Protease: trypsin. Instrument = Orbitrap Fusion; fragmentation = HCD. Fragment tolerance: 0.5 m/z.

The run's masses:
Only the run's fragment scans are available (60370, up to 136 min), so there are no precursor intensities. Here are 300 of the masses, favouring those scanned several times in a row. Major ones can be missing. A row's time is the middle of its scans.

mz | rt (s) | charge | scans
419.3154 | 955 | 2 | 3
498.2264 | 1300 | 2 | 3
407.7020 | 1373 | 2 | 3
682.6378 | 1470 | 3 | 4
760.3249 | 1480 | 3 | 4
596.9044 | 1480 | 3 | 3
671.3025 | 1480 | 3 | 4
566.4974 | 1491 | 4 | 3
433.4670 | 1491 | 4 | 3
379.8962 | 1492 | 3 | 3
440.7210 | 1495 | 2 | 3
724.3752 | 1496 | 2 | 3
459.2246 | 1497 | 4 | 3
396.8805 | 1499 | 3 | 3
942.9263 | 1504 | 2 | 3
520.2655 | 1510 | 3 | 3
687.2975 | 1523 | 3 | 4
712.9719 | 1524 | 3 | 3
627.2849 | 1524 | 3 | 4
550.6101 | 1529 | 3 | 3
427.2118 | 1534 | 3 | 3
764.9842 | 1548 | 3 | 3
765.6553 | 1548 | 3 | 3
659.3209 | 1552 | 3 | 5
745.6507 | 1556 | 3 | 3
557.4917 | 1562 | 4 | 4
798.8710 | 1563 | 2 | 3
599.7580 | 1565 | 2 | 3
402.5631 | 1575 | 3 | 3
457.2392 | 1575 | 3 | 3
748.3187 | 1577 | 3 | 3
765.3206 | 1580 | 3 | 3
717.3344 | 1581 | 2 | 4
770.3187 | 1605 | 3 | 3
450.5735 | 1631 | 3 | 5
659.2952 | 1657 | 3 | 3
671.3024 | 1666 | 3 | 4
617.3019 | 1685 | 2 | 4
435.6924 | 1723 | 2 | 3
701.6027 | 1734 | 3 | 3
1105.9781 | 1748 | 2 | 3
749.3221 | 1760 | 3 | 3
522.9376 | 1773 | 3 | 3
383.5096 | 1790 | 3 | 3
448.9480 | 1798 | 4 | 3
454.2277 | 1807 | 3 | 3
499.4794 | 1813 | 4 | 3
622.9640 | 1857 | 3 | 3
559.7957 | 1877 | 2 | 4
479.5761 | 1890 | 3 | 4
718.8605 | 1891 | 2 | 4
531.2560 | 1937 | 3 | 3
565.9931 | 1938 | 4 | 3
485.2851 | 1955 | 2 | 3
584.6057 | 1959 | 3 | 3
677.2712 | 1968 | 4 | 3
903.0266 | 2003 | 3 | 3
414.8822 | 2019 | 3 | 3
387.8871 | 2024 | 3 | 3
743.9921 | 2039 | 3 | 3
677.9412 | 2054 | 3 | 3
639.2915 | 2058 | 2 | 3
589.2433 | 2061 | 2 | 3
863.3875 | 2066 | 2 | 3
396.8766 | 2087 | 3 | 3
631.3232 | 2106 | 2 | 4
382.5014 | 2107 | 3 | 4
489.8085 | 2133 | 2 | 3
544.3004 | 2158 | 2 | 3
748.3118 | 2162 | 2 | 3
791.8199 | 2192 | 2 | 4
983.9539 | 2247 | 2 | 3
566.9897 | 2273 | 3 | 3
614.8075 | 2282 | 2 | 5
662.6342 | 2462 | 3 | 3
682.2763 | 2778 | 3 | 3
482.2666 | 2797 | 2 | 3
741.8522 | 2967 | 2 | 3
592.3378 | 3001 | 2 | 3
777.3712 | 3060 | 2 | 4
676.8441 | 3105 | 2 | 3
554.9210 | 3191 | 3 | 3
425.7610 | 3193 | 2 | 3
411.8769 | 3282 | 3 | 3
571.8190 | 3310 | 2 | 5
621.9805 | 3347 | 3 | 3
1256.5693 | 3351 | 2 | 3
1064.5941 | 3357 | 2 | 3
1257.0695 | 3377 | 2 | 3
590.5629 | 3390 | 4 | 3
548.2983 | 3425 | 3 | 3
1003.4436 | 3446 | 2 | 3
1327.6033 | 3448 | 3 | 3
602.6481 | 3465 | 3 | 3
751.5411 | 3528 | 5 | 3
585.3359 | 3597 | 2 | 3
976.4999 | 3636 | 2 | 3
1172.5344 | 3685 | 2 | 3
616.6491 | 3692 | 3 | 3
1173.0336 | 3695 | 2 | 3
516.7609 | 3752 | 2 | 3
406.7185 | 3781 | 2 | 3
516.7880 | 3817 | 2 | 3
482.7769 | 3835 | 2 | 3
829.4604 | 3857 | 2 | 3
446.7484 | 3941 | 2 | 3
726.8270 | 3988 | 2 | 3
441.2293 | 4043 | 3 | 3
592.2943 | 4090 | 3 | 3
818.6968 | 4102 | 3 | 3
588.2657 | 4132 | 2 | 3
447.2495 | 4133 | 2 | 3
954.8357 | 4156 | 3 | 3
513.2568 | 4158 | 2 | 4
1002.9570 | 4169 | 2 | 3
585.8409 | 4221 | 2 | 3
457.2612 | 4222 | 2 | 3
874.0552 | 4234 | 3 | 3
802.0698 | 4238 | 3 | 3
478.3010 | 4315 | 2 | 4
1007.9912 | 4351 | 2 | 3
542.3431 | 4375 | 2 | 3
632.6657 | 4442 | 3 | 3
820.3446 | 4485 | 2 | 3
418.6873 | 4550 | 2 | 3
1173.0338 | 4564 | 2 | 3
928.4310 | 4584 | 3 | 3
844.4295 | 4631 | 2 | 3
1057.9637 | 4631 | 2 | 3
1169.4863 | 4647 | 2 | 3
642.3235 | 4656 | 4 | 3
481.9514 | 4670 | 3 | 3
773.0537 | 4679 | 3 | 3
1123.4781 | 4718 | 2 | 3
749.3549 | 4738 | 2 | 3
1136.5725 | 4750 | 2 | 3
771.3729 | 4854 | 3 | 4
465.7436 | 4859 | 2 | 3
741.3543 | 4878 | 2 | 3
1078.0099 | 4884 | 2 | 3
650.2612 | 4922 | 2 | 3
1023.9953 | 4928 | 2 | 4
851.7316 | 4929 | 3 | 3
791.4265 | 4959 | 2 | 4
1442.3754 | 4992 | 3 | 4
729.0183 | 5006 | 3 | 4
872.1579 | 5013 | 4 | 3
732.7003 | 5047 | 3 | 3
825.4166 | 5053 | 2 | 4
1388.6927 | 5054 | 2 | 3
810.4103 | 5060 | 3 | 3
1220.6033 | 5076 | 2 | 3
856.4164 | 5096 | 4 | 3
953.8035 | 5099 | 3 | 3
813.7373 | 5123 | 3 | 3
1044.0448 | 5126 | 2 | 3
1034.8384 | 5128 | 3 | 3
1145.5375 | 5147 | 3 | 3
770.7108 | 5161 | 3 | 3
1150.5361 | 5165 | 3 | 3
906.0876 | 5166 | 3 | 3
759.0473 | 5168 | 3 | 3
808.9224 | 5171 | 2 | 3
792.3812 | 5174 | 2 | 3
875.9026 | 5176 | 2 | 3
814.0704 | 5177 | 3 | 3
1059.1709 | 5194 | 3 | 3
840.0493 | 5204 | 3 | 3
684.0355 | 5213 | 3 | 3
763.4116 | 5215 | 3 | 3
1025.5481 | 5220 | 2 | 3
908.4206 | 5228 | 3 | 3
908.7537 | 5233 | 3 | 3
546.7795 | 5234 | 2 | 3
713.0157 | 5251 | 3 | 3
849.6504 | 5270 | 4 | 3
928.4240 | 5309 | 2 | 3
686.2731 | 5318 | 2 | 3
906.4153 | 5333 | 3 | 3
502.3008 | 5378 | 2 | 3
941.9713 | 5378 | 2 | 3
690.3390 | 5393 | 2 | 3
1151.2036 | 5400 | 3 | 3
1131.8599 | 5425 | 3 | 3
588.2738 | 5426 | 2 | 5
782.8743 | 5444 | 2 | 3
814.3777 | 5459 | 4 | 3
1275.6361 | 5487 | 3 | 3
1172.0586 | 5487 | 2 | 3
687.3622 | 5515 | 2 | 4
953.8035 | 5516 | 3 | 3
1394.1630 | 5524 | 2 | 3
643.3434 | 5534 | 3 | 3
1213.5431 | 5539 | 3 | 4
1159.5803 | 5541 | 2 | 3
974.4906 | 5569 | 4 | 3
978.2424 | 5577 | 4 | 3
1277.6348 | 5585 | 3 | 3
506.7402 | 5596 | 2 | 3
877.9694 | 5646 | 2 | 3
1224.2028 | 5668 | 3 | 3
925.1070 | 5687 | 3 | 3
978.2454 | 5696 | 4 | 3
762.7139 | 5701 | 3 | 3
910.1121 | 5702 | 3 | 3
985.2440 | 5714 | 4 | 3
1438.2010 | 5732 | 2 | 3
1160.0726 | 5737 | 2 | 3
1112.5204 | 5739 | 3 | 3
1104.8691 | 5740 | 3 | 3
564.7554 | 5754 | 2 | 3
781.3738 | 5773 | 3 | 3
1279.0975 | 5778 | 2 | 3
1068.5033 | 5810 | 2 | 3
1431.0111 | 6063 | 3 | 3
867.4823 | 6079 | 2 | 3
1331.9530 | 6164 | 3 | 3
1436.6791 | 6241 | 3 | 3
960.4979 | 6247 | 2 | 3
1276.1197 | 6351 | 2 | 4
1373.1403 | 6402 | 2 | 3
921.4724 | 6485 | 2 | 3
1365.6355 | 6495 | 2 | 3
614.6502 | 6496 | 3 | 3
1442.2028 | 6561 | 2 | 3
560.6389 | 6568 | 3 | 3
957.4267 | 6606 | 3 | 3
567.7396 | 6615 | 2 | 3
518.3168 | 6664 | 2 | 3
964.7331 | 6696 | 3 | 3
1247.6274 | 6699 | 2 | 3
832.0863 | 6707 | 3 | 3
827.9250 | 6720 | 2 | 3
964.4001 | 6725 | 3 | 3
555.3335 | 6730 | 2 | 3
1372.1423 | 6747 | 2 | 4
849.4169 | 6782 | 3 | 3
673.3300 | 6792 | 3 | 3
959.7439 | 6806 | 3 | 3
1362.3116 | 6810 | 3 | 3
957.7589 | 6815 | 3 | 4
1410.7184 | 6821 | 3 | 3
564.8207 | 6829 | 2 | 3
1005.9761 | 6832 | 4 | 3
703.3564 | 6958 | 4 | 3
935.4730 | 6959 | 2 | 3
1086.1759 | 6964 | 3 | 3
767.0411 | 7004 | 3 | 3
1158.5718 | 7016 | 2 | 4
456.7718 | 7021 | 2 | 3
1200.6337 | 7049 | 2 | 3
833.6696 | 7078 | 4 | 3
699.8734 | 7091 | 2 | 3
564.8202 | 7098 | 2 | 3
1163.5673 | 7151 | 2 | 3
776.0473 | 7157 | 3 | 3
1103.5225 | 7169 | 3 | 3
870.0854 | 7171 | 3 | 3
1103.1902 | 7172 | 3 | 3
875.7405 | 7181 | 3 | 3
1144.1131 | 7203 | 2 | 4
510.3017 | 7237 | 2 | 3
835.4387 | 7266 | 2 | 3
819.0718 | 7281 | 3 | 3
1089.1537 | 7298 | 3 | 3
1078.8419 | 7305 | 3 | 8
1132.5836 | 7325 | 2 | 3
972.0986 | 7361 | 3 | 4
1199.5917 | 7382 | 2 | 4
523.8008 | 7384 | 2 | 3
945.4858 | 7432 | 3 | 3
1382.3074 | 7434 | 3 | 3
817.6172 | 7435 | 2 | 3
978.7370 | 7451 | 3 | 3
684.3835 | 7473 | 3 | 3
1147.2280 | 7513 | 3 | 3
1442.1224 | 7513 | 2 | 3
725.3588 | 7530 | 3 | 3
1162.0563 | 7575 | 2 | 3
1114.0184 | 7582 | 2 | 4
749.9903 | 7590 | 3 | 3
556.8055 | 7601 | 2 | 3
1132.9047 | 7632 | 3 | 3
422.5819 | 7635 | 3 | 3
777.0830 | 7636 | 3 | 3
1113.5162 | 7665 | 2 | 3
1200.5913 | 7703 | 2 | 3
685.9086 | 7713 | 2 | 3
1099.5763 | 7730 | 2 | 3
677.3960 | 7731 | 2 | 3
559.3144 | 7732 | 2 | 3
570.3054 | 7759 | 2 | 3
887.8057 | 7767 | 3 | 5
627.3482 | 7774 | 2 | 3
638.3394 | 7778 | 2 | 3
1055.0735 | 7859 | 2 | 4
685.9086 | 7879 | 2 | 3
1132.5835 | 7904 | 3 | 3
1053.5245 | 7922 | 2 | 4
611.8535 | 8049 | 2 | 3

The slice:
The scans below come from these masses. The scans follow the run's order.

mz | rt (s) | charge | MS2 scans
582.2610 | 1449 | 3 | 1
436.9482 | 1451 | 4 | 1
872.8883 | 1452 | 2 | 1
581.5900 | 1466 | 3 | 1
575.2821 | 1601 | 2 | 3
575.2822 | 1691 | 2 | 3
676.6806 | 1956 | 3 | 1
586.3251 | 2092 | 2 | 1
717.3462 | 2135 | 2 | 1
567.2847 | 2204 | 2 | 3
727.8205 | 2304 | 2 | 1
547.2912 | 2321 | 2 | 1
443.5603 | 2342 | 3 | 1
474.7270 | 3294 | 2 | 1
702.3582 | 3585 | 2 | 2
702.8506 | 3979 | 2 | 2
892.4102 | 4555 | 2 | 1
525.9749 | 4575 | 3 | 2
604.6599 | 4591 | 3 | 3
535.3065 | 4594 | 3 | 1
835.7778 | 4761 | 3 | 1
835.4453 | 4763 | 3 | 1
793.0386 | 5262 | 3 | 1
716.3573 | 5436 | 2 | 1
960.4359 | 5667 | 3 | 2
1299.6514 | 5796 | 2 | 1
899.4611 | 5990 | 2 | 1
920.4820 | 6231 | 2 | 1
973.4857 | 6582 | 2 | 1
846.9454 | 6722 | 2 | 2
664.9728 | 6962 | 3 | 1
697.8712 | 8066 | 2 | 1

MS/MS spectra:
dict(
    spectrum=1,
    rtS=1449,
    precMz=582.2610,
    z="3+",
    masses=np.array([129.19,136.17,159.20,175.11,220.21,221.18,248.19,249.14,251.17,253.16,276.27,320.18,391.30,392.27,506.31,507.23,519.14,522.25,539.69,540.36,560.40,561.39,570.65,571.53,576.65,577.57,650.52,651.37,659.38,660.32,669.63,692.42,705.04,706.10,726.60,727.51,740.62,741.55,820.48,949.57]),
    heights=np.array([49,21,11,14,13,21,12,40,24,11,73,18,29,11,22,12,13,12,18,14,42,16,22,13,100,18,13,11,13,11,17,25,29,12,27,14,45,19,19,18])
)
Peaks accounted for: 175.11 -> y1 +R | 276.27 -> y2 +T | 391.30 -> y3 +D | 506.31 -> y4 +N(+0.98) | 692.42 -> y5 +W | 820.48 -> y6 +Q | 949.57 -> y7 +E | 669.63 -> y10++ +MEK | 705.04 -> y11++ +A | 740.62 -> y12++ +A | 248.19 -> b2-H2O | 249.14 -> b2-NH3 | 320.18 -> b3-NH3 | 522.25 -> b5-NH3 | 726.60 -> b12-H2O++ | 539.69 -> y8++ or y13+++ | 576.65 -> precursor-H2O+++ | 159.20 -> immonium W | 392.27 -> y3 isotope
Rank 1: QHAAMEKEQWN(+0.98)DTR [very likely]

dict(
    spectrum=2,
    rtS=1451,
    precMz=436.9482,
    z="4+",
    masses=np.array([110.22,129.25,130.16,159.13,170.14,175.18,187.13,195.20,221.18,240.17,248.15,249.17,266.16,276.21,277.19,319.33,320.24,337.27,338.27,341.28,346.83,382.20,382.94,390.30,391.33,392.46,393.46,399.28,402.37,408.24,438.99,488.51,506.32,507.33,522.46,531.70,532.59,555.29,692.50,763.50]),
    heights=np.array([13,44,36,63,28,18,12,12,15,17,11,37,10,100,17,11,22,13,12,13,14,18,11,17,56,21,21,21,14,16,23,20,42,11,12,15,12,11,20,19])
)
Same neutral mass as scan 1, at another charge and at about the same time. Recurring here: that scan's y1, y2, y3, y4 and y5.
Peaks accounted for: 175.18 -> y1 +R | 276.21 -> y2 +T | 391.33 -> y3 +D | 506.32 -> y4 +N(+0.98) | 692.50 -> y5 +W | 346.83 -> y5++ | 266.16 -> b2 +QH | 337.27 -> b3 +A | 408.24 -> b4 +A | 248.15 -> b2-H2O | 249.17 -> b2-NH3 | 320.24 -> b3-NH3 | 110.22 -> immonium H | 159.13 -> immonium W | 392.46 -> y3 isotope | 507.33 -> y4 isotope
Rank 1: QHAAMEKEQWN(+0.98)DTR [very likely]

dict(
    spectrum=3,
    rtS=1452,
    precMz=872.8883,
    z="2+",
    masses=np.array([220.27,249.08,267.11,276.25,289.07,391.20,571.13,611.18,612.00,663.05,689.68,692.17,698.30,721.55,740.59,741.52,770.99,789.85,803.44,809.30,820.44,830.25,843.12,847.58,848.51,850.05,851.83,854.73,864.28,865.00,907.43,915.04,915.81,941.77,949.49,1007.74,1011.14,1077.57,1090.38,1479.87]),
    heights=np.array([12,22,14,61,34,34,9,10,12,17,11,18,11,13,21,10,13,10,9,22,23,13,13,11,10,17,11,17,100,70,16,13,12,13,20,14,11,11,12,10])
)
The same neutral mass as scan 1, in a different charge state and at about the same time. Shared peaks include that scan's y2, y6, y7 and y12++.
Peaks accounted for: 276.25 -> y2 +TR | 820.44 -> y6 | 949.49 -> y7 +E | 1077.57 -> y8 +K | 1479.87 -> y12 | 740.59 -> y12++ | 803.44 -> y6-NH3 | 249.08 -> b2-NH3 | 907.43 -> b8-H2O | 391.20 -> y3 or b4-NH3 | 864.28 -> precursor-H2O++
Rank 1: QHAAMEKEQWN(+0.98)DTR [very likely]

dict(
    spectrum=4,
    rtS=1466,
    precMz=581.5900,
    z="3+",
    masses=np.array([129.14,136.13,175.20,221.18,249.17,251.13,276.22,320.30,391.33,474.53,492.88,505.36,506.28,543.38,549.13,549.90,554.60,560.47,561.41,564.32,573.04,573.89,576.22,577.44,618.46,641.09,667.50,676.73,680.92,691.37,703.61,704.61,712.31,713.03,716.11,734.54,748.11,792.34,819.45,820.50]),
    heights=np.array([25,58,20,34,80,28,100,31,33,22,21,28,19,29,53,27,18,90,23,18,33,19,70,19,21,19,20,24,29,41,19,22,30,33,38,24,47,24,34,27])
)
Compared with scan 1, the neutral mass is about 2.01 Da lighter. Recurring here: scan 1's y1, y2 and y3.
Peaks accounted for: 175.20 -> y1 +R | 276.22 -> y2 +T | 391.33 -> y3 +D | 505.36 -> y4 +N | 691.37 -> y5 +W | 819.45 -> y6 +Q | 712.31 -> y11++ | 748.11 -> y12++ +A | 249.17 -> b2 +(-17.03)-QH | 320.30 -> b3 +A | 734.54 -> b12++ | 703.61 -> y11-H2O++ | 221.18 -> a2 | 676.73 -> b11++ or y10++
Rank 1: (-17.03)-QHAAM(+15.99)EKEQWNDTR [near certain]

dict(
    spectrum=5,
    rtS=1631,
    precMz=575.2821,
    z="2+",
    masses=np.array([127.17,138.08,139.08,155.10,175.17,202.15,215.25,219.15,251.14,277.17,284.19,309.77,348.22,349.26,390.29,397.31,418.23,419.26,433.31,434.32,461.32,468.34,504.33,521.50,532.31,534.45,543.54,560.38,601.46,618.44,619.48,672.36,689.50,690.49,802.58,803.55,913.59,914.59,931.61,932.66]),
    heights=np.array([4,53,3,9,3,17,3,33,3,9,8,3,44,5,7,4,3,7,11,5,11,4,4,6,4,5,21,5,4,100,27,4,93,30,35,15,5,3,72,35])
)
Peaks accounted for: 175.17 -> y1 +R | 434.32 -> y4 +TAS | 521.50 -> y5 +S | 618.44 -> y6 +P | 309.77 -> y6++ | 689.50 -> y7 +A | 802.58 -> y8 +I | 931.61 -> y9 +E | 219.15 -> b2 +AM(+15.99) | 348.22 -> b3 +E | 461.32 -> b4 +I | 532.31 -> b5 +A | 672.36 -> y7-NH3 | 913.59 -> y9-H2O | 202.15 -> b2-NH3 | 433.31 -> a4 | 619.48 -> y6 isotope | 690.49 -> y7 isotope | 803.55 -> y8 isotope | 932.66 -> y9 isotope
Rank 1: AM(+15.99)EIAPSTASR [near certain]

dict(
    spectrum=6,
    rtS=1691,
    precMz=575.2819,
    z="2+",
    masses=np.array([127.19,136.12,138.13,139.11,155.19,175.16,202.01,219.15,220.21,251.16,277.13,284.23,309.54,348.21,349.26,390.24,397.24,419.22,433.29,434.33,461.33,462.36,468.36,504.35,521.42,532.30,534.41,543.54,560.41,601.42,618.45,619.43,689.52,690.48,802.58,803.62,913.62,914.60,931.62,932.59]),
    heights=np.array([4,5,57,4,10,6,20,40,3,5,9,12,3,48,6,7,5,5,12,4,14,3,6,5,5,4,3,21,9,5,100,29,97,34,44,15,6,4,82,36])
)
The same precursor as scan 5. The peaks in common include that scan's b5, y1, y4, y5, y6, y7, y8 and y9.
Peaks accounted for: 175.16 -> y1 +R | 434.33 -> y4 +TAS | 521.42 -> y5 +S | 618.45 -> y6 +P | 689.52 -> y7 +A | 802.58 -> y8 +I | 931.62 -> y9 +E | 219.15 -> b2 +AM(+15.99) | 348.21 -> b3 +E | 461.33 -> b4 +I | 532.30 -> b5 +A | 913.62 -> y9-H2O | 433.29 -> a4 | 462.36 -> b4 isotope | 619.43 -> y6 isotope | 690.48 -> y7 isotope | 803.62 -> y8 isotope | 932.59 -> y9 isotope
Rank 1: AM(+15.99)EIAPSTASR [near certain]

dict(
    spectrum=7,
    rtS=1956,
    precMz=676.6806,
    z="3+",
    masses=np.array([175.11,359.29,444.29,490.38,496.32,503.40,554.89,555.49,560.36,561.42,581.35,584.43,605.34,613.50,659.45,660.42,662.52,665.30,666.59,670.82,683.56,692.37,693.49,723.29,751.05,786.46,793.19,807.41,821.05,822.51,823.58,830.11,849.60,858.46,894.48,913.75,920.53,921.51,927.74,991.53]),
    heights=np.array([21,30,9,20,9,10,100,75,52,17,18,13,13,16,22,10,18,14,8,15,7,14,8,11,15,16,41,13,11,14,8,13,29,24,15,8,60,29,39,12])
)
Peaks accounted for: 175.11 -> y1 +R | 584.43 -> y6 | 554.89 -> y11++ | 793.19 -> y15++ | 581.35 -> y16+++ +R | 444.29 -> b4 | 920.53 -> b8 | 991.53 -> b9 +A | 496.32 -> b9++ | 927.74 -> b18++ | 822.51 -> y8-NH3 | 723.29 -> b13++ or y7-NH3 | 670.82 -> precursor-H2O+++ | 823.58 -> y8-NH3 isotope | 921.51 -> b8 isotope
Rank 1: SAERPTYDAPTVRPGSPAR [very likely]

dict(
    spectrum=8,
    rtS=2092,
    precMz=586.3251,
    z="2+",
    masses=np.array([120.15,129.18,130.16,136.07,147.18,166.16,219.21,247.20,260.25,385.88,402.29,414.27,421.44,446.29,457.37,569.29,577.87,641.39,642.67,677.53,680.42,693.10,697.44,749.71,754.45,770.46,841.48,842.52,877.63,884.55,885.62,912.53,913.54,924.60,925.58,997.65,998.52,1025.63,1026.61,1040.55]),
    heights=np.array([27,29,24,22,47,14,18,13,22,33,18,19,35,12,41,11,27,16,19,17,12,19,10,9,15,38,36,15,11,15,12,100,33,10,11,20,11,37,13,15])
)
Peaks accounted for: 147.18 -> y1 +K | 260.25 -> y2 +I | 402.29 -> y4 +AA | 414.27 -> b4 | 641.39 -> b6 +NL | 770.46 -> b7 +E | 385.88 -> b7++ | 841.48 -> b8 +A | 421.44 -> b8++ | 912.53 -> b9 +A | 1025.63 -> b10 +I | 884.55 -> a9 | 129.18 -> a1 or y1-H2O | 997.65 -> a10 or y10-H2O | 842.52 -> b8 isotope | 913.54 -> b9 isotope | 1026.61 -> b10 isotope
Rank 1: RAADNLEAAIK [near certain]

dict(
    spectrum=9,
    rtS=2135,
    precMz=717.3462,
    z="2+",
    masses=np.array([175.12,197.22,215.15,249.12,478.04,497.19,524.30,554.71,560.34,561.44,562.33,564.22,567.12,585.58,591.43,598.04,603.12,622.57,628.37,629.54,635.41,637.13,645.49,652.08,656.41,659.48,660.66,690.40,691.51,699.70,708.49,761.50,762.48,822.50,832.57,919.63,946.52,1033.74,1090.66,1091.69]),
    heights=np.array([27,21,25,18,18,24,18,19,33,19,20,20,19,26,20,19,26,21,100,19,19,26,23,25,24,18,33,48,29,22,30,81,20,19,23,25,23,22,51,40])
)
Peaks accounted for: 175.12 -> y1 +R | 603.12 -> y5 | 690.40 -> y6 +S | 761.50 -> y7 +A | 832.57 -> y8 +A | 946.52 -> y9 +N | 1033.74 -> y10 +S | 1090.66 -> y11 +G | 660.66 -> y13++ +TE | 215.15 -> b2 +IT | 197.22 -> b2-H2O | 656.41 -> b7-NH3 | 708.49 -> precursor-H2O++ | 762.48 -> y7 isotope | 1091.69 -> y11 isotope
Rank 1: ITEGSNAASAEIDR [near certain]

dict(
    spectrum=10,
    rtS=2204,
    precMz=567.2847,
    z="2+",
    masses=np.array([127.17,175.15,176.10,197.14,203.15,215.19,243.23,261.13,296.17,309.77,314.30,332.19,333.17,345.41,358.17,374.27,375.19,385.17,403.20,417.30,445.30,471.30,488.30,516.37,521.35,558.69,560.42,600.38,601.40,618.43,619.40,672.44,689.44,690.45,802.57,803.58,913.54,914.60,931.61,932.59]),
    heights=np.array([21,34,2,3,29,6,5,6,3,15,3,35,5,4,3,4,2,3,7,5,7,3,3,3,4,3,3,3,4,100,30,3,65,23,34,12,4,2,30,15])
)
Relative to scan 6, this peptide measures about 15.99 Da lighter. Recurring here: scan 6's y5, y6, y7, y8 and y9. Shifted by that mass: that scan's b2 to 203.15, b3 to 332.19, b4 to 445.30, b5 to 516.37.
Peaks accounted for: 521.35 -> y5 | 261.13 -> y5++ | 618.43 -> y6 +P | 309.77 -> y6++ | 689.44 -> y7 +A | 345.41 -> y7++ | 802.57 -> y8 +I | 931.61 -> y9 +E | 203.15 -> b2 +AM | 332.19 -> b3 +E | 445.30 -> b4 +I | 516.37 -> b5 +A | 600.38 -> y6-H2O | 601.40 -> y6-NH3 | 913.54 -> y9-H2O | 314.30 -> b3-H2O | 488.30 -> a5 | 175.15 -> y1 or a2 | 619.40 -> y6 isotope | 690.45 -> y7 isotope | 803.58 -> y8 isotope | 932.59 -> y9 isotope
Rank 1: AMEIAPSTASR [near certain]

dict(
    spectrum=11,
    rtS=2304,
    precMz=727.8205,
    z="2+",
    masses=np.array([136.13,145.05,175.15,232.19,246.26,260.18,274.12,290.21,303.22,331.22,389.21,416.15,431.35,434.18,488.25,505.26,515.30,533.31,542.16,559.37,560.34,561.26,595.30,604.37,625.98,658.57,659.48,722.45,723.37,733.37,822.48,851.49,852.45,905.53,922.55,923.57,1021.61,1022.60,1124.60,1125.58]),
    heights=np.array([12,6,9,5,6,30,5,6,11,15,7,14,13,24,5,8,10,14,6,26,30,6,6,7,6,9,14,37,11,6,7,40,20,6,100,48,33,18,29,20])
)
Peaks accounted for: 175.15 -> y1 +R | 303.22 -> y3 +AG | 431.35 -> y4 +Q | 559.37 -> y5 +Q | 722.45 -> y6 +Y | 851.49 -> y7 +E | 922.55 -> y8 +A | 1021.61 -> y9 +V | 1124.60 -> y10 +C | 145.05 -> b2 +SG | 260.18 -> b3 +D | 331.22 -> b4 +A | 434.18 -> b5 +C | 533.31 -> b6 +V | 604.37 -> b7 +A | 733.37 -> b8 +E | 905.53 -> y8-NH3 | 416.15 -> b5-H2O | 515.30 -> b6-H2O | 505.26 -> a6 | 136.13 -> immonium Y | 723.37 -> y6 isotope | 852.45 -> y7 isotope | 923.57 -> y8 isotope | 1022.60 -> y9 isotope | 1125.58 -> y10 isotope
Rank 1: SGDACVAEYQQAGR [very likely]

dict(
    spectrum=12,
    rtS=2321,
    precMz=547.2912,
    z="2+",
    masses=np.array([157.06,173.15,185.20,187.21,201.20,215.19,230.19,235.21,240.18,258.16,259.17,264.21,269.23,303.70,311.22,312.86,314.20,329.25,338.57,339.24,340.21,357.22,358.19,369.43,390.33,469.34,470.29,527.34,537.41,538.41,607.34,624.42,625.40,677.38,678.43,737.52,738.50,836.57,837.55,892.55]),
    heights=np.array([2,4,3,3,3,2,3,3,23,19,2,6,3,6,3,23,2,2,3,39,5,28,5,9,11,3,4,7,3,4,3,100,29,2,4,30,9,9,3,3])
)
Peaks accounted for: 390.33 -> y4 | 527.34 -> y5 +H | 264.21 -> y5++ | 624.42 -> y6 +P | 312.86 -> y6++ | 737.52 -> y7 +L | 369.43 -> y7++ | 836.57 -> y8 +V | 469.34 -> y9++ +T | 157.06 -> b2 +(+27.99)-GA | 258.16 -> b3 +T | 357.22 -> b4 +V | 470.29 -> b5 +L | 215.19 -> y2-NH3 | 607.34 -> y6-NH3 | 240.18 -> b3-H2O | 339.24 -> b4-H2O | 230.19 -> a3 | 329.25 -> a4 | 538.41 -> precursor-H2O++ | 358.19 -> b4 isotope | 625.40 -> y6 isotope | 738.50 -> y7 isotope | 837.55 -> y8 isotope
Rank 1: (+27.99)-GATVLPHGTGR [likely]

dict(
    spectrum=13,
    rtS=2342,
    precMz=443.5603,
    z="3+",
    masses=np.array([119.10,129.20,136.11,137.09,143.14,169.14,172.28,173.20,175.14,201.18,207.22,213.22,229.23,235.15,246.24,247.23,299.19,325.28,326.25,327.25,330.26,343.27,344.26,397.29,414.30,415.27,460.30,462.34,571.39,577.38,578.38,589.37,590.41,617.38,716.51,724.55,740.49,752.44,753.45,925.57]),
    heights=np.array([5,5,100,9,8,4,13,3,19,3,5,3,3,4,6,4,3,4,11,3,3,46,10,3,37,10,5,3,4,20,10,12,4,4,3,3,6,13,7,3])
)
Peaks accounted for: 175.14 -> y1 +R | 246.24 -> y2 +A | 343.27 -> y3 +P | 414.30 -> y4 +A | 577.38 -> y5 +Y | 740.49 -> y6 +Y | 460.30 -> b4 | 589.37 -> b5 +E | 752.44 -> b6 +Y | 229.23 -> y2-NH3 | 325.28 -> y3-H2O | 326.25 -> y3-NH3 | 397.29 -> y4-NH3 | 571.39 -> b5-H2O | 172.28 -> y3++ or b3-H2O++ | 136.11 -> immonium Y | 415.27 -> y4 isotope | 590.41 -> b5 isotope | 753.45 -> b6 isotope
Rank 1: KMTVEYYAPAR [near certain]

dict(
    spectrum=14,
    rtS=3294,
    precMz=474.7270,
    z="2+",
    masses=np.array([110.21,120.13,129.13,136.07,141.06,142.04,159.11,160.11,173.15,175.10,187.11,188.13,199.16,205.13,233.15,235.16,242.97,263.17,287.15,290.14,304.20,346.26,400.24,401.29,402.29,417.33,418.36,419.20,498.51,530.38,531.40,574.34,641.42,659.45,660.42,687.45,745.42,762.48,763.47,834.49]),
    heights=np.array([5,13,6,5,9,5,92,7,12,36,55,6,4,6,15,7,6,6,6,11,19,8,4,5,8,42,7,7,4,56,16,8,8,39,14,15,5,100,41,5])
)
Peaks accounted for: 175.10 -> y1 +R | 304.20 -> y2 +E | 417.33 -> y3 +I | 530.38 -> y4 +L | 659.45 -> y5 +E | 762.48 -> y6 +C | 187.11 -> b2 +DA | 290.14 -> b3 +C | 419.20 -> b4 +E | 287.15 -> y2-NH3 | 400.24 -> y3-NH3 | 641.42 -> y5-H2O | 745.42 -> y6-NH3 | 401.29 -> b4-H2O | 159.11 -> a2 | 418.36 -> y3 isotope | 531.40 -> y4 isotope | 660.42 -> y5 isotope | 763.47 -> y6 isotope
Rank 1: DACELIER [very likely]

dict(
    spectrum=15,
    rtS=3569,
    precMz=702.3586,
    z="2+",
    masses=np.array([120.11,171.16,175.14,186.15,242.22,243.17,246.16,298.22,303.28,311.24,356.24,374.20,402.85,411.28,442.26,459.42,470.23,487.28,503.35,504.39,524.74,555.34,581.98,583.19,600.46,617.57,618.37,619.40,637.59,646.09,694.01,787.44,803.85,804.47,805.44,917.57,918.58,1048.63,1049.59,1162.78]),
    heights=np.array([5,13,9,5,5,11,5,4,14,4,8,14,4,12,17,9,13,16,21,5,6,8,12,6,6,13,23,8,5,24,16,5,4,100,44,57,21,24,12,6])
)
Peaks accounted for: 175.14 -> y1 +R | 303.28 -> y2 +K | 503.35 -> y4 +AE | 618.37 -> y5 +D | 804.47 -> y6 +W | 402.85 -> y6++ | 917.57 -> y7 +I | 1048.63 -> y8 +M | 524.74 -> y8++ | 1162.78 -> y9 +N | 581.98 -> y9++ | 617.57 -> y10++ +A | 646.09 -> y11++ +G | 171.16 -> b2 +IG | 242.22 -> b3 +A | 356.24 -> b4 +N | 487.28 -> b5 +M | 787.44 -> y6-NH3 | 470.23 -> b5-NH3 | 459.42 -> y7++ or a5 | 504.39 -> y4 isotope | 619.40 -> y5 isotope | 805.44 -> y6 isotope | 918.58 -> y7 isotope | 1049.59 -> y8 isotope
Rank 1: IGANMIWDAEKR [near certain]

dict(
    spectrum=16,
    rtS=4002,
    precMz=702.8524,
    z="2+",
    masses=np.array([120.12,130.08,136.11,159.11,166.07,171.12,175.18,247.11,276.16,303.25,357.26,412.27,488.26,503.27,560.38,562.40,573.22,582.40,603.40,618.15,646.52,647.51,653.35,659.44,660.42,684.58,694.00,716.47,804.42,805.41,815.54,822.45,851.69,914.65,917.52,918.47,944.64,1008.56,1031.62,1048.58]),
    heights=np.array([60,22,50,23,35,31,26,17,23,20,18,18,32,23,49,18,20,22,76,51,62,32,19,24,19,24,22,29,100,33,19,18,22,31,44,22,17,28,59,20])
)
Against scan 15, the neutral mass is about 0.99 Da heavier. Recurring here: scan 15's y1, y2, y4, y6, y7, y8, y9++ and y11++.
Peaks accounted for: 175.18 -> y1 +R | 303.25 -> y2 +K | 503.27 -> y4 +AE | 804.42 -> y6 +WD | 917.52 -> y7 +I | 1048.58 -> y8 +M | 582.40 -> y9++ +N(+0.98) | 646.52 -> y11++ +GA | 171.12 -> b2 +IG | 357.26 -> b4 +AN(+0.98) | 488.26 -> b5 +M | 618.15 -> y10++ or y5 | 694.00 -> precursor-H2O++ | 159.11 -> immonium W | 805.41 -> y6 isotope | 918.47 -> y7 isotope
Rank 1: IGAN(+0.98)MIWDAEKR [near certain]

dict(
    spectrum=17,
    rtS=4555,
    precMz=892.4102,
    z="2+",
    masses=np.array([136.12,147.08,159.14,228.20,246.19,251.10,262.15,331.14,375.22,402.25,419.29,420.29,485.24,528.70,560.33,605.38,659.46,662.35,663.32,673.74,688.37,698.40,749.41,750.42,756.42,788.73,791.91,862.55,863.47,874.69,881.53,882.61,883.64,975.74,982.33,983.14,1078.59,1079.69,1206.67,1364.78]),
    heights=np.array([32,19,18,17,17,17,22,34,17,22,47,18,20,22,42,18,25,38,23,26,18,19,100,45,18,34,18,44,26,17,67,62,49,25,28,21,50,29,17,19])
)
Peaks accounted for: 147.08 -> y1 +K | 419.29 -> y4 +GNT | 605.38 -> y5 +W | 662.35 -> y6 +G | 749.41 -> y7 +S | 862.55 -> y8 +I | 975.74 -> y9 +L | 1078.59 -> y10 +C | 1206.67 -> y11 +Q | 1364.78 -> y13 +GT | 262.15 -> b3 +SCA | 331.14 -> b4-H2O | 560.33 -> b7-H2O | 688.37 -> b8-H2O | 402.25 -> b5-H2O or y4-NH3 | 159.14 -> immonium W | 750.42 -> y7 isotope | 863.47 -> y8 isotope | 1079.69 -> y10 isotope
Rank 1: SCASAGTQCLISGWGNTK [very likely]

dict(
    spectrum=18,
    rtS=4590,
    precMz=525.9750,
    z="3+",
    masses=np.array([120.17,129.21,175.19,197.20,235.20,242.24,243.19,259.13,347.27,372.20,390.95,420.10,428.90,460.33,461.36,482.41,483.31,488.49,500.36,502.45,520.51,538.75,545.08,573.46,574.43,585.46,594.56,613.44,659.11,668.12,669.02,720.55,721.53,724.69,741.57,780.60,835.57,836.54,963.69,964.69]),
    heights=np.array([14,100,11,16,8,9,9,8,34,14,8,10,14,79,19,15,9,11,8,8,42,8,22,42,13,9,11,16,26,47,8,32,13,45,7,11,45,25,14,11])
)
Peaks accounted for: 175.19 -> y1 +R | 347.27 -> y3 +TA | 460.33 -> y4 +L | 573.46 -> y5 +L | 720.55 -> y6 +F | 835.57 -> y7 +D | 963.69 -> y8 +K | 538.75 -> y9++ +I | 668.12 -> y11++ +EE | 724.69 -> y12++ +I | 242.24 -> b2 +KI | 500.36 -> b4 +EE | 613.44 -> b5 +I | 741.57 -> b6 +K | 428.90 -> b7++ +D | 502.45 -> b8++ +F | 594.56 -> y10-H2O++ | 659.11 -> y11-H2O++ | 585.46 -> a5 | 482.41 -> y8++ or b4-H2O | 120.17 -> immonium F | 461.36 -> y4 isotope | 574.43 -> y5 isotope | 721.53 -> y6 isotope | 836.54 -> y7 isotope | 964.69 -> y8 isotope
Rank 1: KIEEIKDFLLTAR [near certain]

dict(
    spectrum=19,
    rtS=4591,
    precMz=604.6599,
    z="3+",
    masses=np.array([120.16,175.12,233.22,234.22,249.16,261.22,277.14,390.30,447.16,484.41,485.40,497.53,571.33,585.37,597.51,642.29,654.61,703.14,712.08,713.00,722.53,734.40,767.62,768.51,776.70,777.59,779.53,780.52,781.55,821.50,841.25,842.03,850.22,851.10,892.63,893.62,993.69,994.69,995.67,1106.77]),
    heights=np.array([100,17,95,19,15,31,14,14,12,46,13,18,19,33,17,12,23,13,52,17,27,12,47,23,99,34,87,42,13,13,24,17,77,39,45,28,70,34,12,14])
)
Peaks accounted for: 175.12 -> y1 +R | 484.41 -> y4 +PLV | 585.37 -> y5 +T | 722.53 -> y6 +H | 779.53 -> y7 +G | 892.63 -> y8 +I | 447.16 -> y8++ | 993.69 -> y9 +T | 497.53 -> y9++ | 1106.77 -> y10 +L | 597.51 -> y11++ +S | 654.61 -> y12++ +N | 712.08 -> y13++ +D | 776.70 -> y14++ +E | 850.22 -> y15++ +F | 261.22 -> b2 +IF | 390.30 -> b3 +E | 703.14 -> y13-H2O++ | 841.25 -> y15-H2O++ | 233.22 -> a2 | 120.16 -> immonium F | 485.40 -> y4 isotope | 780.52 -> y7 isotope | 893.62 -> y8 isotope | 994.69 -> y9 isotope
Rank 1: IFEDNSLTIGHTPLVR [near certain]

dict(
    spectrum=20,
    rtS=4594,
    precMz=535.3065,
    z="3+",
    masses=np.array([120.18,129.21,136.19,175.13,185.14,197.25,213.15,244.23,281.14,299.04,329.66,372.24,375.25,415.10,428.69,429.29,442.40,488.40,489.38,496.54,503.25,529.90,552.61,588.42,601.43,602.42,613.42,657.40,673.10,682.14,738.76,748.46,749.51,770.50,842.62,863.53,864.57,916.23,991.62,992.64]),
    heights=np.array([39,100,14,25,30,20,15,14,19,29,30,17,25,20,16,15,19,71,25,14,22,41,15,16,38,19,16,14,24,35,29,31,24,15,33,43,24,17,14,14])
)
Against scan 18, this peptide measures about 27.99 Da heavier. Recurring here: scan 18's b5, b7++ and y1. Moved by the same mass: that scan's y3 to 375.25, y4 to 488.40, y5 to 601.43, y6 to 748.46, y7 to 863.53.
Peaks accounted for: 175.13 -> y1 +R | 375.25 -> y3 +T(+27.99)A | 488.40 -> y4 +L | 601.43 -> y5 +L | 748.46 -> y6 +F | 863.53 -> y7 +D | 991.62 -> y8 +K | 496.54 -> y8++ | 682.14 -> y11++ +EEI | 738.76 -> y12++ +I | 613.42 -> b5 | 428.69 -> b7++ +KD | 673.10 -> y11-H2O++ | 120.18 -> immonium F | 489.38 -> y4 isotope | 602.42 -> y5 isotope | 864.57 -> y7 isotope
Rank 1: KIEEIKDFLLT(+27.99)AR [very likely]

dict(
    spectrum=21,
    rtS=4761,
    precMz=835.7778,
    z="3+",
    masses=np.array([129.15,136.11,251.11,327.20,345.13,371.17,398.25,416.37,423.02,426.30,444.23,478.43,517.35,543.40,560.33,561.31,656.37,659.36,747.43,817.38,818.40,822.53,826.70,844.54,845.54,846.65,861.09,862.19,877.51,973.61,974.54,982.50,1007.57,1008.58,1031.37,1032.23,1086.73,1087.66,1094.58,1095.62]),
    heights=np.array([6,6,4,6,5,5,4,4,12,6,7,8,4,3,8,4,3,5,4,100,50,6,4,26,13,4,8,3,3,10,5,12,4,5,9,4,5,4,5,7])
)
Peaks accounted for: 517.35 -> y5 | 747.43 -> y7 +MV | 844.54 -> y8 +P | 423.02 -> y8++ | 973.61 -> y9 +E | 1086.73 -> y10 +I | 861.09 -> y16++ | 1031.37 -> y19++ +VLK | 345.13 -> b3 +ETN | 444.23 -> b4 +V | 543.40 -> b5 +V | 656.37 -> b6 +L | 129.15 -> y1-H2O | 478.43 -> y9-H2O++ | 327.20 -> b3-H2O | 426.30 -> b4-H2O | 845.54 -> y8 isotope | 974.54 -> y9 isotope | 1087.66 -> y10 isotope
Rank 1: ETNVVLKPGMTFTIEPMVNAGKK with an M+1 precursor [likely]

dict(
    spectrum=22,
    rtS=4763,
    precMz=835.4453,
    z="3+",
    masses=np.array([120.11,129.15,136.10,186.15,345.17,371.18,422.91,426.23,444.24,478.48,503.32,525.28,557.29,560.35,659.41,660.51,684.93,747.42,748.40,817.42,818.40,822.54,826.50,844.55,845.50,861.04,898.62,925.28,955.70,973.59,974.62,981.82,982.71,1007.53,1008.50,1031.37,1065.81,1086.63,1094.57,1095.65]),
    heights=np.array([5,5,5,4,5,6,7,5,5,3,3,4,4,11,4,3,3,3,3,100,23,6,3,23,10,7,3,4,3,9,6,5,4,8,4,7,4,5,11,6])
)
Peaks accounted for: 747.42 -> y7 | 844.55 -> y8 +P | 422.91 -> y8++ | 973.59 -> y9 +E | 1086.63 -> y10 +I | 861.04 -> y16++ | 925.28 -> y17++ +K | 981.82 -> y18++ +L | 1031.37 -> y19++ +V | 345.17 -> b3 +ETN | 444.24 -> b4 +V | 129.15 -> y1-H2O | 826.50 -> y8-H2O | 426.23 -> b4-H2O | 525.28 -> b5-H2O | 120.11 -> immonium F | 845.50 -> y8 isotope | 974.62 -> y9 isotope
Rank 1: ETNVVLKPGMTFTIEPMVNAGKK [very likely]

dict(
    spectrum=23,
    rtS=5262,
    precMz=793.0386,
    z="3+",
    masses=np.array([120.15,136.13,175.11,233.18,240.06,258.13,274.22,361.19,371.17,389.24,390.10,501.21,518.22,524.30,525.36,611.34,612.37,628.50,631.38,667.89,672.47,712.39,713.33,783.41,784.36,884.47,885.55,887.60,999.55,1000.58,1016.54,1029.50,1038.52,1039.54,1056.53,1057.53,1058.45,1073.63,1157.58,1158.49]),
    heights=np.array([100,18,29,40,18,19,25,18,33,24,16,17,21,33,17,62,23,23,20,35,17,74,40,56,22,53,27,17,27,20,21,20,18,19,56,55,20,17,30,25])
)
Peaks accounted for: 175.11 -> y1 +R | 361.19 -> y3 +AD | 524.30 -> y4 +Y | 611.34 -> y5 +S | 712.39 -> y6 +T | 783.41 -> y7 +A | 884.47 -> y8 +T | 1056.53 -> y10 +GD | 1157.58 -> y11 +T | 389.24 -> b3 +FLQ | 518.22 -> b4 +E | 631.38 -> b5 +L | 1016.54 -> b8 +EQQ | 1073.63 -> b9 +G | 1038.52 -> y10-H2O | 672.47 -> y13-H2O++ | 371.17 -> b3-H2O | 501.21 -> b4-NH3 | 233.18 -> a2 | 999.55 -> y9 or b8-NH3 | 120.15 -> immonium F | 136.13 -> immonium Y | 612.37 -> y5 isotope | 713.33 -> y6 isotope | 784.36 -> y7 isotope | 885.55 -> y8 isotope | 1158.49 -> y11 isotope
Rank 1: FLQELEQQGFTGDTATSYADR [near certain]

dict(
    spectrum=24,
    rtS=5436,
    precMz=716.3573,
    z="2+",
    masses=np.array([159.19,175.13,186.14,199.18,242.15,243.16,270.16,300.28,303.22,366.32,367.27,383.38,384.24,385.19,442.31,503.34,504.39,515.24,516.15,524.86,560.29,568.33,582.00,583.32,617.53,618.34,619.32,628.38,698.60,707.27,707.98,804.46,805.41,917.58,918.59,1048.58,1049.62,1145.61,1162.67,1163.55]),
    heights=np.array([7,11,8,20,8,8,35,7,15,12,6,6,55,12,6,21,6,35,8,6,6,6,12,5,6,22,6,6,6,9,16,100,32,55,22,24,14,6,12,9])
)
Against scan 15, this peptide measures about 28.00 Da heavier. Shared peaks include scan 15's y5, y6, y7, y8, y8++, y9, y9++ and y10++. Moved by the same mass: that scan's b2 to 199.18, b3 to 270.16, b4 to 384.24, b5 to 515.24.
Peaks accounted for: 175.13 -> y1 +R | 303.22 -> y2 +K | 503.34 -> y4 +AE | 618.34 -> y5 +D | 804.46 -> y6 +W | 917.58 -> y7 +I | 1048.58 -> y8 +M | 524.86 -> y8++ | 1162.67 -> y9 +N | 582.00 -> y9++ | 617.53 -> y10++ +A | 199.18 -> b2 +(+27.99)-IG | 270.16 -> b3 +A | 384.24 -> b4 +N | 515.24 -> b5 +M | 628.38 -> b6 +I | 1145.61 -> y9-NH3 | 366.32 -> b4-H2O | 242.15 -> a3 | 707.27 -> precursor-H2O++ | 159.19 -> immonium W | 385.19 -> b4 isotope | 504.39 -> y4 isotope | 516.15 -> b5 isotope | 619.32 -> y5 isotope | 805.41 -> y6 isotope | 918.59 -> y7 isotope | 1049.62 -> y8 isotope | 1163.55 -> y9 isotope
Rank 1: (+27.99)-IGANMIWDAEKR [very likely]

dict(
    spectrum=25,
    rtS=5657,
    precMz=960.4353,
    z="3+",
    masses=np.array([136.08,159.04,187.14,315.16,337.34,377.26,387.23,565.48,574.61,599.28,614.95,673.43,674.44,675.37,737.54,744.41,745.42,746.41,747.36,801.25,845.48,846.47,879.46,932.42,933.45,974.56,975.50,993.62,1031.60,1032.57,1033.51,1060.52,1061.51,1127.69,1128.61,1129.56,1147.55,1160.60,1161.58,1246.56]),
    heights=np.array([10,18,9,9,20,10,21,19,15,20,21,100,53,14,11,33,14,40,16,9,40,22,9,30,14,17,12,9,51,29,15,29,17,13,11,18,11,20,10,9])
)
Peaks accounted for: 377.26 -> y3 +AMR | 673.43 -> y6 +PQA | 337.34 -> y6++ | 744.41 -> y7 +A | 845.48 -> y8 +T | 974.56 -> y9 +E | 1031.60 -> y10 +G | 1160.60 -> y11 +E | 387.23 -> b3 +RDD | 599.28 -> b5 +PD | 932.42 -> b7 +FW | 1060.52 -> b8 +Q | 1147.55 -> b9 +S | 574.61 -> b9++ | 1246.56 -> b10 +V | 1129.56 -> b9-H2O | 737.54 -> b13-H2O++ | 746.41 -> b6 or b13++ | 159.04 -> immonium W | 674.44 -> y6 isotope | 745.42 -> y7 isotope | 846.47 -> y8 isotope | 933.45 -> b7 isotope | 975.50 -> y9 isotope | 1032.57 -> y10 isotope | 1061.51 -> b8 isotope | 1161.58 -> y11 isotope
Rank 1: RDDPDFWQSVTGSVEEGETAPQAAMR [near certain]

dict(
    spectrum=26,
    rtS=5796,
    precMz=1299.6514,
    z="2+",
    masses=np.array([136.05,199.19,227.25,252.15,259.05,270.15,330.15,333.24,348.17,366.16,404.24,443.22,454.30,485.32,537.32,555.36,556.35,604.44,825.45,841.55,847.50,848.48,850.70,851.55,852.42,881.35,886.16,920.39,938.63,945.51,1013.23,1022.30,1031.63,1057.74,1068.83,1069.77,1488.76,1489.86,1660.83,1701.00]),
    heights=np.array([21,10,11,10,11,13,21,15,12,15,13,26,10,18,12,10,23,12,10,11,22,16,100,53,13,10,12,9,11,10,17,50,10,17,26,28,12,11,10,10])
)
Peaks accounted for: 945.51 -> y8 | 1488.76 -> y13 | 1660.83 -> y15 +AT | 1022.30 -> y19++ | 1057.74 -> y20++ +A | 227.25 -> b2 +II | 485.32 -> b4 +EE | 556.35 -> b5 +A | 825.45 -> b8 +PAT | 938.63 -> b9 +I | 1013.23 -> y19-H2O++ | 920.39 -> b9-H2O | 199.19 -> a2 | 1489.86 -> y13 isotope
Rank 1: IIEEAPATIATPAVFEHMEQCAVK [very likely]

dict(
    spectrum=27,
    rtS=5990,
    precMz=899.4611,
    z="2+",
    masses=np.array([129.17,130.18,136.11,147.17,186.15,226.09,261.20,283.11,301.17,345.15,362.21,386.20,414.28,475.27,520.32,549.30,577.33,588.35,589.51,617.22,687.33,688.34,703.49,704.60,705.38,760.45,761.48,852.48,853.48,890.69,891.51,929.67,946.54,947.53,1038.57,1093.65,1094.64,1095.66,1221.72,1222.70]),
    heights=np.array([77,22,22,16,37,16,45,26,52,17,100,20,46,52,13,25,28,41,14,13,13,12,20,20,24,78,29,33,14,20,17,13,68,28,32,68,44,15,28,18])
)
Peaks accounted for: 147.17 -> y1 +K | 261.20 -> y2 +N | 362.21 -> y3 +T | 475.27 -> y4 +I | 588.35 -> y5 +I | 703.49 -> y6 +D | 760.45 -> y7 +G | 946.54 -> y8 +W | 1093.65 -> y9 +F | 1221.72 -> y10 +Q | 186.15 -> b2 +GK | 301.17 -> b3 +D | 414.28 -> b4 +L | 577.33 -> b5 +Y | 705.38 -> b6 +Q | 852.48 -> b7 +F | 1038.57 -> b8 +W | 129.17 -> y1-H2O | 345.15 -> y3-NH3 | 283.11 -> b3-H2O | 687.33 -> b6-H2O | 386.20 -> a4 | 549.30 -> a5 | 890.69 -> precursor-H2O++ | 136.11 -> immonium Y | 589.51 -> y5 isotope | 761.48 -> y7 isotope | 853.48 -> b7 isotope | 947.53 -> y8 isotope | 1094.64 -> y9 isotope | 1222.70 -> y10 isotope
Rank 1: GKDLYQFWGDIITNK [near certain]

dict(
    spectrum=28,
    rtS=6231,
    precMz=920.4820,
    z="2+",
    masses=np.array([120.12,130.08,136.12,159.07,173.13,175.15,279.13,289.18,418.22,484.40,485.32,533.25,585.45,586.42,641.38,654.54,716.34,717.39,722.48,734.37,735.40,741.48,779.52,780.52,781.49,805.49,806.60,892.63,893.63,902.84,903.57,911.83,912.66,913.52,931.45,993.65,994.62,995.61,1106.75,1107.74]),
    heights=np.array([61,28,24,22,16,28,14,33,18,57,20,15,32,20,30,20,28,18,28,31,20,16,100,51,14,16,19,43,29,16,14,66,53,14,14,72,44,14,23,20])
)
Compared with scan 19, this peptide measures about 27.99 Da heavier. Shared peaks include that scan's y4, y5, y6, y7, y8, y9, y10 and y12++. Moved by the same mass: scan 19's b2 to 289.18, b3 to 418.22.
Peaks accounted for: 175.15 -> y1 +R | 484.40 -> y4 +PLV | 585.45 -> y5 +T | 722.48 -> y6 +H | 779.52 -> y7 +G | 892.63 -> y8 +I | 993.65 -> y9 +T | 1106.75 -> y10 +L | 654.54 -> y12++ +NS | 289.18 -> b2 +(+27.99)-IF | 418.22 -> b3 +E | 533.25 -> b4 +D | 734.37 -> b6 +NS | 716.34 -> b6-H2O | 931.45 -> b8-NH3 | 911.83 -> precursor-H2O++ | 120.12 -> immonium F | 485.32 -> y4 isotope | 780.52 -> y7 isotope | 893.63 -> y8 isotope | 994.62 -> y9 isotope | 1107.74 -> y10 isotope
Rank 1: (+27.99)-IFEDNSLTIGHTPLVR [very likely]

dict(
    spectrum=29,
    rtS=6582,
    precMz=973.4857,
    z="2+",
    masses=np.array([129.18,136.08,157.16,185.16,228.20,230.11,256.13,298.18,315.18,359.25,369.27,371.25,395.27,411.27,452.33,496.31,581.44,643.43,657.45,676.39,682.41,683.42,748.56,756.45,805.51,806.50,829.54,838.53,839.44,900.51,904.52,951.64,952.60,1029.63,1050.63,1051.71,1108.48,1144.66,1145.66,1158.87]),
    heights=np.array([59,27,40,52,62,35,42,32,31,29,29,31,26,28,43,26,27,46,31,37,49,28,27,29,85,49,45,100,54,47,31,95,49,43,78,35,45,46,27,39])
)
Peaks accounted for: 359.25 -> y3 +ALR | 657.45 -> y6 +NLA | 829.54 -> y8 +GD | 900.51 -> y9 +A | 1029.63 -> y10 +E | 1144.66 -> y11 +D | 157.16 -> y1-H2O | 256.13 -> b3-H2O | 369.27 -> b4-H2O | 1145.66 -> y11 isotope
Rank 1: ATTLQACLDEAGDNLAALR [very likely]

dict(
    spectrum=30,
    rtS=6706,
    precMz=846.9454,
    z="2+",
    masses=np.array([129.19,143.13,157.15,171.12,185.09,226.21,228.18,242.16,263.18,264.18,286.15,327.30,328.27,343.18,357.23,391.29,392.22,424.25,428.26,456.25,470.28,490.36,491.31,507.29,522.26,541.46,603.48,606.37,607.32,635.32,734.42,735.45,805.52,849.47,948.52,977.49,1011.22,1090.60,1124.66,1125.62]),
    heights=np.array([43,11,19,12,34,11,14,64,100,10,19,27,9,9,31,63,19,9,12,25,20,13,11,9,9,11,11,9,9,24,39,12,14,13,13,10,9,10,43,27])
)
Peaks accounted for: 263.18 -> y2 +PF | 391.29 -> y3 +K | 490.36 -> y4 +V | 603.48 -> y5 +L | 1124.66 -> y10 | 185.09 -> b2 +IA | 242.16 -> b3 +G | 470.28 -> b5 +LD | 1090.60 -> b11 | 157.15 -> a2 | 327.30 -> a4 | 541.46 -> a6 | 392.22 -> y3 isotope | 1125.62 -> y10 isotope
Rank 1: IAGLDVGADDYLVKPF [near certain]

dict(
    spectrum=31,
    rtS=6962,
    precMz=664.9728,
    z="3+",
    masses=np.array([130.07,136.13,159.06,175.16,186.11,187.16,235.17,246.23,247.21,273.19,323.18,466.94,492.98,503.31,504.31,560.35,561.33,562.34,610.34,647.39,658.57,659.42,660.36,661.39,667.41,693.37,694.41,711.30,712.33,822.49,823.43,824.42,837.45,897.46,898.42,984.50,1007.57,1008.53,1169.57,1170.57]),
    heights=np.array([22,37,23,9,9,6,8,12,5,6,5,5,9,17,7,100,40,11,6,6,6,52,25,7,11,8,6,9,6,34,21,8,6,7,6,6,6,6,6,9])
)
Peaks accounted for: -
Rank 1: none found

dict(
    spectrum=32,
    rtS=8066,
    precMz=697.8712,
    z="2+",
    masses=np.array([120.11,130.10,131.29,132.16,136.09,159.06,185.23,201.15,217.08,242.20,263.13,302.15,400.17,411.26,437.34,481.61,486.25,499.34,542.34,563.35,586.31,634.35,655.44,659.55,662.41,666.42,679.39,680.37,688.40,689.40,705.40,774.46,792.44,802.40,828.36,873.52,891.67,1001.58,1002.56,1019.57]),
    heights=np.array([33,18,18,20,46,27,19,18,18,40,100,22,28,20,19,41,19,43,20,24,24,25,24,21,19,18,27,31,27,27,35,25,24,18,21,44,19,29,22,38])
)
Peaks accounted for: 132.16 -> y1 +I | 263.13 -> y2 +M | 159.06 -> b2 +SA | 400.17 -> b4 +LQ | 563.35 -> b5 +Y | 634.35 -> b6 +A | 705.40 -> b7 +A | 792.44 -> b8 +S | 1019.57 -> b11 +VAG | 486.25 -> y5-H2O | 586.31 -> y6-NH3 | 688.40 -> b7-NH3 | 774.46 -> b8-H2O | 873.52 -> b9-H2O | 1001.58 -> b11-H2O | 136.09 -> immonium Y
Rank 1: SALQYAASVAGLMI [near certain]

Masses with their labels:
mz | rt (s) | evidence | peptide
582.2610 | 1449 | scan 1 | QHAAMEKEQWN(+0.98)DTR
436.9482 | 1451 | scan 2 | QHAAMEKEQWN(+0.98)DTR
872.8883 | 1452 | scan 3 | QHAAMEKEQWN(+0.98)DTR
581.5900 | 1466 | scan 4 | (-17.03)-QHAAM(+15.99)EKEQWNDTR
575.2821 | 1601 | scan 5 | AM(+15.99)EIAPSTASR
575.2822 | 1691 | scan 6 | AM(+15.99)EIAPSTASR
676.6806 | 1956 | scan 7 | SAERPTYDAPTVRPGSPAR
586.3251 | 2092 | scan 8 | RAADNLEAAIK
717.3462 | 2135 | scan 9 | ITEGSNAASAEIDR
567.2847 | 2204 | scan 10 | AMEIAPSTASR
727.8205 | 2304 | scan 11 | SGDACVAEYQQAGR
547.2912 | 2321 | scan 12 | (+27.99)-GATVLPHGTGR (uncertain)
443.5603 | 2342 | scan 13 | KMTVEYYAPAR
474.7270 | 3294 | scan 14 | DACELIER
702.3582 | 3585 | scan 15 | IGANMIWDAEKR
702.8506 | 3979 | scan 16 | IGAN(+0.98)MIWDAEKR
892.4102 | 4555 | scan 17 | SCASAGTQCLISGWGNTK
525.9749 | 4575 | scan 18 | KIEEIKDFLLTAR
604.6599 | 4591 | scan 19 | IFEDNSLTIGHTPLVR
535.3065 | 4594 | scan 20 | KIEEIKDFLLT(+27.99)AR
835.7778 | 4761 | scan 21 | ETNVVLKPGMTFTIEPMVNAGKK with an M+1 precursor (uncertain)
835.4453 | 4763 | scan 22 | ETNVVLKPGMTFTIEPMVNAGKK
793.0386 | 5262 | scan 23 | FLQELEQQGFTGDTATSYADR
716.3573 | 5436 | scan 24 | (+27.99)-IGANMIWDAEKR
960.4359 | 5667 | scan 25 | RDDPDFWQSVTGSVEEGETAPQAAMR
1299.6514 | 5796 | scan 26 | IIEEAPATIATPAVFEHMEQCAVK
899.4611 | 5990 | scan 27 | GKDLYQFWGDIITNK
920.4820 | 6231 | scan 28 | (+27.99)-IFEDNSLTIGHTPLVR
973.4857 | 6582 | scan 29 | ATTLQACLDEAGDNLAALR
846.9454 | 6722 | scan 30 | IAGLDVGADDYLVKPF
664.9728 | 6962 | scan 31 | unknown
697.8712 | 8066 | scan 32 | SALQYAASVAGLMI